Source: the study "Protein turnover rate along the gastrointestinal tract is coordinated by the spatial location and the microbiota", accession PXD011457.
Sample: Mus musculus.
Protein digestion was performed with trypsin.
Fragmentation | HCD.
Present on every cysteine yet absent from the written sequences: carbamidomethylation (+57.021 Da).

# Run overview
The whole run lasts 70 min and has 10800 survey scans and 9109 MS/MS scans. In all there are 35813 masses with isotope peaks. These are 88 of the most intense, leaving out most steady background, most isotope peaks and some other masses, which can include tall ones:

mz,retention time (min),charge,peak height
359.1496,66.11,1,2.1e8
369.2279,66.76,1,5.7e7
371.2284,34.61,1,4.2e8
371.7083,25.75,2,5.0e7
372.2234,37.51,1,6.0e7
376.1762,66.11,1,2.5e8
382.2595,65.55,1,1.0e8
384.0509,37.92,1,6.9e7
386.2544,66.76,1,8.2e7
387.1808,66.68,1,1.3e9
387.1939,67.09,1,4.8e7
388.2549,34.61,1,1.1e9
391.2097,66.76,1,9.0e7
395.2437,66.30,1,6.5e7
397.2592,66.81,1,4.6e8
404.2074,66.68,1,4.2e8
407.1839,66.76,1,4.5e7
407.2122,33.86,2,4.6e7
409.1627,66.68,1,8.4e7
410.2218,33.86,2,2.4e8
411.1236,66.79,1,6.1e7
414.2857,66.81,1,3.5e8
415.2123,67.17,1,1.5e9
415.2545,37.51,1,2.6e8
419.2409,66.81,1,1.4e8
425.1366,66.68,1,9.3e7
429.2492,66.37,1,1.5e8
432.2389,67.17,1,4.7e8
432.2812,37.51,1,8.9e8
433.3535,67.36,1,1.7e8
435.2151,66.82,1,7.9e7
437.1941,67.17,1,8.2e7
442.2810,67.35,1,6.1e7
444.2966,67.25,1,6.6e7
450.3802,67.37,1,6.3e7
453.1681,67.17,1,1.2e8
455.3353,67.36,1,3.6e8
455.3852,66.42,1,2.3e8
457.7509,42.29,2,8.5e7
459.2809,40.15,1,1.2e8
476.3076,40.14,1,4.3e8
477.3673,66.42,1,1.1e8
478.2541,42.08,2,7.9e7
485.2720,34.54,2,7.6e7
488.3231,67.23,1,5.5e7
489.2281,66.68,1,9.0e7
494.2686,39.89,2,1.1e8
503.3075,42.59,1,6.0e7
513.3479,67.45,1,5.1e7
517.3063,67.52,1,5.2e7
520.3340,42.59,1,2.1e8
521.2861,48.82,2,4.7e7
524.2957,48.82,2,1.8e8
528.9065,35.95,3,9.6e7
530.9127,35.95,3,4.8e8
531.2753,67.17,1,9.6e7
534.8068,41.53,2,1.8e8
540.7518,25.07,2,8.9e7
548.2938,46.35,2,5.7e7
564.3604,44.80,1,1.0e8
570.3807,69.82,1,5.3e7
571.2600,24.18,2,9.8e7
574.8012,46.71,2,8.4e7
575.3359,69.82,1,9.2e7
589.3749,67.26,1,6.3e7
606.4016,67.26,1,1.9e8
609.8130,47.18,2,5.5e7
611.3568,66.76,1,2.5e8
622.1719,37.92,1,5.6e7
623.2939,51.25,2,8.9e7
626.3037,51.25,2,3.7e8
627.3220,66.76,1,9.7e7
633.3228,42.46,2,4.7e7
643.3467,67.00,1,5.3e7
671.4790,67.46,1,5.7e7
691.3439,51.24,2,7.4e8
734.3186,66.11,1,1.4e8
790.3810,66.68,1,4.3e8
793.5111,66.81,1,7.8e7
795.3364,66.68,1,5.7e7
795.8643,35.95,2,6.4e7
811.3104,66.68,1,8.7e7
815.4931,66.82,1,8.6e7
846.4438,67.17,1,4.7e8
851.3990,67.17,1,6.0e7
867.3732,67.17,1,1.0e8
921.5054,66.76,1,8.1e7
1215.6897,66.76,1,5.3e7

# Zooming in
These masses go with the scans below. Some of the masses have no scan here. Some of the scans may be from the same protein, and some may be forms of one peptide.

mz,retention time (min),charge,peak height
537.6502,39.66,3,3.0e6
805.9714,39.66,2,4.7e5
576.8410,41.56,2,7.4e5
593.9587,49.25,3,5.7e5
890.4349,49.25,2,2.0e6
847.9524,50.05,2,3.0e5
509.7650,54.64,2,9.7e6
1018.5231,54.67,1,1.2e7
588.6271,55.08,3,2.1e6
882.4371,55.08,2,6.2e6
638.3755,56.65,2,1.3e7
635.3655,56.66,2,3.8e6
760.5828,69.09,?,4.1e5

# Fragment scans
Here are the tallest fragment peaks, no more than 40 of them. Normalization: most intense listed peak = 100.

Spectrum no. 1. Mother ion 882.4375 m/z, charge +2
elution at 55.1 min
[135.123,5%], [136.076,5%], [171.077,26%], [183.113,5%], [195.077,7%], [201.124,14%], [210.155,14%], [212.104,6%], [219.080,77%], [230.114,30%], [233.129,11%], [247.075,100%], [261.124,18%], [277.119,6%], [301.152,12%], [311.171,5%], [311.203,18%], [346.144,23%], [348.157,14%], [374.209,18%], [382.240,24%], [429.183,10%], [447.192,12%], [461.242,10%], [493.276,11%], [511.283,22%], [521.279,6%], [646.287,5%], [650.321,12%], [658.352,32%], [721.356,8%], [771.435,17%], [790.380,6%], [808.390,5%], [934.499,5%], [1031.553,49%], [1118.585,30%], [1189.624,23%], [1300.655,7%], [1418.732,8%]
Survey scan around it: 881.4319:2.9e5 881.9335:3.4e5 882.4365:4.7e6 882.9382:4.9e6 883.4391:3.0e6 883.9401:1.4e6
Assignments: b2 247.08, a2 219.08, y9 1031.55, y6 658.35, int. TQ 230.11, y10 1118.59, y4 382.24, y11 1189.62, b3 346.14, y5 511.28, int. PYL 374.21, y3 311.20, int. PY 261.12, y7 771.44, int. SPY 348.16, int. VT 201.12, y2 210.16, b4 447.19, int. TQA 301.15, int. PYLFE 650.32, int. PY-CO 233.13, y5-H2O 493.28, b4-H2O 429.18, int. SPYL 461.24, int. PYLFEA 721.36, y13 1418.73, y12-NH3 1300.66, int. FE 277.12, int. PYLF 521.28, int. TQ-H2O 212.10, y8 934.50, int. VT-H2O 183.11, imm Y 136.08, b6 646.29, y1-H2O 135.12
ID: DMVTQASPYLFEATGK(+6) [0.99]
Protein: Calcium-activated chloride channel regulator 1 (Clca1, Q9D7Z6)

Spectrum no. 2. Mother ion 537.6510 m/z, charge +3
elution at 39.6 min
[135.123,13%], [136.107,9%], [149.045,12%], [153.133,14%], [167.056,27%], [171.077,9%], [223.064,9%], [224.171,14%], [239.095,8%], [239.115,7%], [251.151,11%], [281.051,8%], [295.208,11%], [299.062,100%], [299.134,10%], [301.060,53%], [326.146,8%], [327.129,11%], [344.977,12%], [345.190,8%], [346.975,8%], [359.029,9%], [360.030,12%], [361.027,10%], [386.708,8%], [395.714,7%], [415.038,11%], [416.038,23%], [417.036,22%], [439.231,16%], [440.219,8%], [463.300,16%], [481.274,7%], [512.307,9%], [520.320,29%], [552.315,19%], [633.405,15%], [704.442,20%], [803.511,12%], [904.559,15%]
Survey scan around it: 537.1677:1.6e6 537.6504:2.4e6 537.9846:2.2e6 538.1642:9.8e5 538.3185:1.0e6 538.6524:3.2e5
Assignments: y6 520.32, y8 704.44, b6-H2O 552.32, y5 463.30, b5-H2O 439.23, y10 904.56, y7 633.41, y2 224.17, y1 153.13, y1-H2O 135.12, y9 803.51, b4-NH3 327.13, y3 295.21, y11-H2O 2+ 512.31, y1-NH3 136.11, b5-NH3 440.22, b7-H2O 2+ 345.19, b4-H2O 326.15, b8-H2O 2+ 395.71
ID: QSGAIIHTVALGPAAAK(+6) [0.99]
Protein: Calcium-activated chloride channel regulator 1 (Clca1, Q9D7Z6)

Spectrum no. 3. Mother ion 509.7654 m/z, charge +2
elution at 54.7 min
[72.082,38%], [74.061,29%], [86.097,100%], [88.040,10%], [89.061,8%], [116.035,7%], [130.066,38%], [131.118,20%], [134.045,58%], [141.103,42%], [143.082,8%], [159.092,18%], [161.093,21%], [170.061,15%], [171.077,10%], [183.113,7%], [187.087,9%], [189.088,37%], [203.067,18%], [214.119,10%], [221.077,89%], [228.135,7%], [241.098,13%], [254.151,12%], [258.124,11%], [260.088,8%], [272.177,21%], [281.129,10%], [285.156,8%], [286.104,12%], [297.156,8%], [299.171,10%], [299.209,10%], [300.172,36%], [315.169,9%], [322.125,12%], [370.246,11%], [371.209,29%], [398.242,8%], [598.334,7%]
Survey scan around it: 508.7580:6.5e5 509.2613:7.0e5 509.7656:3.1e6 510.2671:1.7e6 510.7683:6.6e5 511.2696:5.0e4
Assignments: imm L/I 86.10, y2 221.08, y1 134.05, imm V 72.08, int. TS 189.09, b2 300.17, imm T 74.06, b3 371.21, a2 272.18, int. TS-CO 161.09, y2-H2O 203.07, imm W 159.09, y3 322.13, int. WA 258.12, int. ALGG 299.17, int. TS-H2O 171.08, imm D 88.04, int. GGV 214.12, int. GGVT 315.17, int. LGG 228.14, b6 598.33, y1-H2O 116.04
ID: IWALGGVTSD [0.99]
Protein: Calcium-activated chloride channel regulator 1 (Clca1, Q9D7Z6)

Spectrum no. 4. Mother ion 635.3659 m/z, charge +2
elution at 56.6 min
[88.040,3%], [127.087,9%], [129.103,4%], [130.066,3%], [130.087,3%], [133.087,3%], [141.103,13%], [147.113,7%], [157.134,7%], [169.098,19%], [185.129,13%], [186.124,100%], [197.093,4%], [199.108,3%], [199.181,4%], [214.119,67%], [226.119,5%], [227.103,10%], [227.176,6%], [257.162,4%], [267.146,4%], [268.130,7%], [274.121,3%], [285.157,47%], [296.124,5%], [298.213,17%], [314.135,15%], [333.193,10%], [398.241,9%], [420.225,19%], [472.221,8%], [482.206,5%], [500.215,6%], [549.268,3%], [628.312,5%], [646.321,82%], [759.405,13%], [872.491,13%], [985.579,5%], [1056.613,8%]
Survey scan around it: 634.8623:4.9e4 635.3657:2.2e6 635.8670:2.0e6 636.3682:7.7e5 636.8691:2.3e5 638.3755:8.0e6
Assignments: a2 186.12, y5 646.32, b2 214.12, b3 285.16, y3 420.23, int. AIL 298.21, int. PES 314.14, y6 759.41, y7 872.49, int. AI 185.13, y2 333.19, int. PE 227.10, b4 398.24, y9 1056.61, int. AI-CO 157.13, y1 147.11, b3-NH3 268.13, int. PESW 500.22, int. IL 227.18, y8 985.58, y5-H2O 628.31, int. PES-H2O 296.12, y1-H2O 129.10, int. IL-CO 199.18, b3-H2O 267.15, a3 257.16, b2-NH3 197.09, int. PE-CO 199.11, y4 549.27, int. SW 274.12, y1-NH3 130.09
ID: NVAILIPESWK [0.99]
Protein: Calcium-activated chloride channel regulator 1 (Clca1, Q9D7Z6)

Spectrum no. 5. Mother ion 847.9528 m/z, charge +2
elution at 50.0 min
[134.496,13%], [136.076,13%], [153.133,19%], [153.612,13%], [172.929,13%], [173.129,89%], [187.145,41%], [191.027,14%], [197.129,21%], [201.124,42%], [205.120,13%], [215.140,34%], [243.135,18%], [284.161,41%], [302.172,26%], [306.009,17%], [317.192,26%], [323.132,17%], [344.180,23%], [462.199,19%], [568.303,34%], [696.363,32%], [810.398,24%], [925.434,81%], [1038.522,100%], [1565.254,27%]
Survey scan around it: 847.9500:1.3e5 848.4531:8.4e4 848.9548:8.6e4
Assignments: y11 1038.52, a2 173.13, y10 925.43, b2 201.12, int. TL-CO 187.15, b3-H2O 284.16, y6 568.30, int. TL 215.14, y8 696.36, b3 302.17, y9 810.40, int. TLE 344.18, int. TL-H2O 197.13, y1 153.13, int. LE 243.14
ID: TVTLELLDNGAGADATK(+6) [0.99]
Protein: Calcium-activated chloride channel regulator 1 (Clca1, Q9D7Z6)

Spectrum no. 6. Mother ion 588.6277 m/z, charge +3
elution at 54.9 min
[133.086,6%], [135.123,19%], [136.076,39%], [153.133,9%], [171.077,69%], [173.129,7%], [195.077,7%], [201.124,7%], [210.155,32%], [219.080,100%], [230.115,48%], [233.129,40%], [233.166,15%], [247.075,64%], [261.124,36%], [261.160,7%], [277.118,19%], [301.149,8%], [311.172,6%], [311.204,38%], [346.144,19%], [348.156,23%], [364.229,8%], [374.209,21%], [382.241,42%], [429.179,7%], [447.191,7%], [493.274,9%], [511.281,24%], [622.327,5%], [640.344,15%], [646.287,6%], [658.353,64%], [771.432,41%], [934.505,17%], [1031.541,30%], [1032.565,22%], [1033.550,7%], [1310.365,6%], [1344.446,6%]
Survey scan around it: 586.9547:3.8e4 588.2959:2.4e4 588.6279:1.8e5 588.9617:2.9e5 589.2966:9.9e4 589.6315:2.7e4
The same neutral mass as scan 1, at another charge and at about the same time. Recurring here: that scan's y2, y3, y4, y5, y6, y7, y8 and y9.
Assignments: a2 219.08, b2 247.08, y6 658.35, int. TQ 230.12, y4 382.24, y7 771.43, int. PY-CO 233.13, imm Y 136.08, y3 311.20, int. PY 261.12, y2 210.16, y9 1031.54, y5 511.28, int. SPY 348.16, int. PYL 374.21, int. FE 277.12, y1-H2O 135.12, b3 346.14, y8 934.51, int. LF-CO 233.17, y6-H2O 640.34, y5-H2O 493.27, y1 153.13, int. TQA 301.15, y4-H2O 364.23, int. VT-CO 173.13, int. LF 261.16, b4 447.19, b4-H2O 429.18, int. VT 201.12, b6 646.29
ID: DMVTQASPYLFEATGK(+6) [0.99]
Protein: Calcium-activated chloride channel regulator 1 (Clca1, Q9D7Z6)

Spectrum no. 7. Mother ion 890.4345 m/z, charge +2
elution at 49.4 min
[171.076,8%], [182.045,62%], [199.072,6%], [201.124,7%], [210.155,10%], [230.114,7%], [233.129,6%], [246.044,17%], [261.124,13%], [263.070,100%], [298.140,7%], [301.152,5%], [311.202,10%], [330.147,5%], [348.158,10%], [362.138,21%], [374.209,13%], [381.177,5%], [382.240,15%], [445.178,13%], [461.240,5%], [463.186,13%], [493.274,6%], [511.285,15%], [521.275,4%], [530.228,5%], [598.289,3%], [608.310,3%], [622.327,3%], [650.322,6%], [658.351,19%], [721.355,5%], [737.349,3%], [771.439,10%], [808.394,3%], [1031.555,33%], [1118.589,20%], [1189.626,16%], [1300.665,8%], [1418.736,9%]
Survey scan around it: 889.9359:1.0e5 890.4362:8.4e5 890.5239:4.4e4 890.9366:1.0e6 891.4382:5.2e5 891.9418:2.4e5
Relative to scan 6, the neutral mass is about 15.99 Da heavier. Recurring here: scan 6's y2, y3, y4, y5, y6, y7 and y9. Moved by the same mass: scan 6's b2 to 263.07, b3 to 362.14, b4 to 463.19.
Assignments: b2 263.07, y9 1031.56, b3 362.14, y10 1118.59, y6 658.35, y11 1189.63, y4 382.24, y5 511.29, int. PY 261.12, int. PYL 374.21, b4 463.19, b4-H2O 445.18, y3 311.20, y7 771.44, int. M(ox)VT 348.16, y2 210.16, y13 1418.74, y12-NH3 1300.67, int. VT 201.12, int. TQ 230.11, b3-CH4SO 298.14, int. PY-CO 233.13, int. PYLFE 650.32, y5-H2O 493.27, b2-CH4SO 199.07, int. TQA 301.15, int. PYLFEA 721.36, int. SPYL 461.24, int. M(ox)VT-H2O 330.15, int. PYLF 521.28, b6-CH4SO 598.29
ID: DM(ox)VTQASPYLFEATGK(+6) [0.99]
Protein: Calcium-activated chloride channel regulator 1 (Clca1, Q9D7Z6)

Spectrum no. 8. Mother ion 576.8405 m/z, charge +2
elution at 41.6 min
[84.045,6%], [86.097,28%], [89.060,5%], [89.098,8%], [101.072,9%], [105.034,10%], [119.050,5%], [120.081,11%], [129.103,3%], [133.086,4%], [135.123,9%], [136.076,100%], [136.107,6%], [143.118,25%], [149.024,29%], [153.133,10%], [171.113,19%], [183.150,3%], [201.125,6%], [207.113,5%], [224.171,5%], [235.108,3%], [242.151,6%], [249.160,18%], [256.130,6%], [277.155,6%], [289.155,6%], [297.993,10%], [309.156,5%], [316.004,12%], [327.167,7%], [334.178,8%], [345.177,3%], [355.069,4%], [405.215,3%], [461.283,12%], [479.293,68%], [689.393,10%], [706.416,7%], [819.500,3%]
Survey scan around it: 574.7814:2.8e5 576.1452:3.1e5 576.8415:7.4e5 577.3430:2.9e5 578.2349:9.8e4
Assignments: imm Y 136.08, y5 479.29, imm L/I 86.10, a2 143.12, b2 171.11, int. YL-CO 249.16, y5-H2O 461.28, y1 153.13, y7-NH3 689.39, imm Q 101.07, y1-H2O 135.12, b3 334.18, int. PGTA 327.17, y7 706.42, int. LQ 242.15, int. YL 277.16, imm Q-NH3 84.05, y1-NH3 136.11, int. PGT 256.13, int. AY-CO 207.11, y2 224.17, y8 819.50, int. YLQ 405.22, int. AY 235.11
ID: VAYLQVPGTAK(+6) [0.99]
Protein: Calcium-activated chloride channel regulator 1 (Clca1, Q9D7Z6)

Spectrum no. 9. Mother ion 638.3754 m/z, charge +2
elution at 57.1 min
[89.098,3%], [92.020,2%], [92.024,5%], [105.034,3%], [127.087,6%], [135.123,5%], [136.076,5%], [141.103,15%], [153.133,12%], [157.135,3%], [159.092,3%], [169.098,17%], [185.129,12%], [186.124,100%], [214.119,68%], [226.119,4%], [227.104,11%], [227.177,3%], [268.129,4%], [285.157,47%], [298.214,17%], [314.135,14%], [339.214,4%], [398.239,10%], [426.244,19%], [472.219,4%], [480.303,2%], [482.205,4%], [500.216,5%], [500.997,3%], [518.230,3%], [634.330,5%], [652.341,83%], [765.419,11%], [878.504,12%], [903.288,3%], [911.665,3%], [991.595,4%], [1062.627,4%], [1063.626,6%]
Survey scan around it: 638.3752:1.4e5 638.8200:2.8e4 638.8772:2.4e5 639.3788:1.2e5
Compared with scan 4, this peptide measures about 6.02 Da heavier. Shared peaks include scan 4's b2, b3 and b4. Moved by the same mass: scan 4's y1 to 153.13, y2 to 339.21, y3 to 426.24, y5 to 652.34, y6 to 765.42.
Assignments: a2 186.12, y5 652.34, b2 214.12, b3 285.16, y3 426.24, int. AIL 298.21, int. PES 314.14, y7 878.50, y1 153.13, int. AI 185.13, y6 765.42, int. PE 227.10, b4 398.24, int. PESW 500.22, y1-H2O 135.12, y5-H2O 634.33, y9 1062.63, y8 991.60, y2 339.21, b3-NH3 268.13, imm W 159.09, int. AI-CO 157.14, int. IL 227.18
ID: NVAILIPESWK(+6) [0.99]
Protein: Calcium-activated chloride channel regulator 1 (Clca1, Q9D7Z6)

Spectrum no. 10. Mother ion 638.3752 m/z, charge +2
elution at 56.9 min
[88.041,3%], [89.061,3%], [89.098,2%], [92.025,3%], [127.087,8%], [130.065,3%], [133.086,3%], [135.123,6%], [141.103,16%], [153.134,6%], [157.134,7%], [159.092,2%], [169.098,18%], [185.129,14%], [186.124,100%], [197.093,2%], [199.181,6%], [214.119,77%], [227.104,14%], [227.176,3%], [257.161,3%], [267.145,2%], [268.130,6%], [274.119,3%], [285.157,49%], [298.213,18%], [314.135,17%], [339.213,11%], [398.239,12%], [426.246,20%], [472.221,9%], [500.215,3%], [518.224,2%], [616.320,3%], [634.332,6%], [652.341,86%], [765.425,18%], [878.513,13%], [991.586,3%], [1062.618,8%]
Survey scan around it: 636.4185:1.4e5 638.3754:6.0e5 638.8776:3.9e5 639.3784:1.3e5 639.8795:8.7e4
The same precursor as scan 9 and at about the same time. Shared peaks include scan 9's b4, y1, y2, y3, y5, y6, y7 and y8.
Assignments: a2 186.12, y5 652.34, b2 214.12, b3 285.16, y3 426.25, int. AIL 298.21, y6 765.43, int. PES 314.14, int. AI 185.13, int. PE 227.10, y7 878.51, b4 398.24, y2 339.21, int. AI-CO 157.13, y1 153.13, b3-NH3 268.13, y5-H2O 634.33, int. IL-CO 199.18, y1-H2O 135.12, int. SW 274.12, a3 257.16, y8 991.59, int. IL 227.18, int. PESW 500.22, imm W 159.09, b3-H2O 267.15, b2-NH3 197.09
ID: NVAILIPESWK(+6) [0.99]
Protein: Calcium-activated chloride channel regulator 1 (Clca1, Q9D7Z6)

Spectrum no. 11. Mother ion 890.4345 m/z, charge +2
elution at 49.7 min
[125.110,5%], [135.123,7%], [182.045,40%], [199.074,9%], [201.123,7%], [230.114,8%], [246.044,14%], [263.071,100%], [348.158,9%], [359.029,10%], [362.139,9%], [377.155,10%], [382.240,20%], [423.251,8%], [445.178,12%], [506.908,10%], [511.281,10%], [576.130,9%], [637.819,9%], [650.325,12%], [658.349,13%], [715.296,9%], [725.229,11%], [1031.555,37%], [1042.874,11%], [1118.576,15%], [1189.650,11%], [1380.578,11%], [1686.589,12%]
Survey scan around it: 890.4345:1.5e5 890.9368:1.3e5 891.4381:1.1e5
Same precursor as scan 7 and at about the same time. The peaks in common include scan 7's b2, b3, y4, y5, y6, y9 and y10.
Assignments: b2 263.07, y9 1031.56, y4 382.24, y10 1118.58, y6 658.35, b4-H2O 445.18, y5 511.28, b2-CH4SO 199.07, int. M(ox)VT 348.16, b3 362.14, int. TQ 230.11, int. VT 201.12, y1-H2O 135.12
ID: DM(ox)VTQASPYLFEATGK(+6) [0.90]
Protein: Calcium-activated chloride channel regulator 1 (Clca1, Q9D7Z6)

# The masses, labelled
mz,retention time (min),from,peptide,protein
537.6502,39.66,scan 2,QSGAIIHTVALGPAAAK(+6),Clca1
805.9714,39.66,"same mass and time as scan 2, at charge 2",QSGAIIHTVALGPAAAK(+6),Clca1
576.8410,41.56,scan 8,VAYLQVPGTAK(+6),Clca1
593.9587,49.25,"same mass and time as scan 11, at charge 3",DM(ox)VTQASPYLFEATGK(+6),Clca1
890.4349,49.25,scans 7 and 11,DM(ox)VTQASPYLFEATGK(+6),Clca1
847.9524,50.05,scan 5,TVTLELLDNGAGADATK(+6),Clca1
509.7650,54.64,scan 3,IWALGGVTSD,Clca1
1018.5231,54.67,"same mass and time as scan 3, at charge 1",IWALGGVTSD,Clca1
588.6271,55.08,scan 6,DMVTQASPYLFEATGK(+6),Clca1
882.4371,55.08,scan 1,DMVTQASPYLFEATGK(+6),Clca1
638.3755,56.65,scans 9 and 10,NVAILIPESWK(+6),Clca1
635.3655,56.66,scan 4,NVAILIPESWK,Clca1
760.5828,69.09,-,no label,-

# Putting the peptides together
- Scans 1, 2, 3, 4, 5, 6, 7, 8, 9, 10 and 11: 6 peptides of Calcium-activated chloride channel regulator 1 (Clca1, Q9D7Z6). These scans cover residues 55-70, 76-86, 428-444, 551-561, 638-654 and 676-685 of its 913 residues.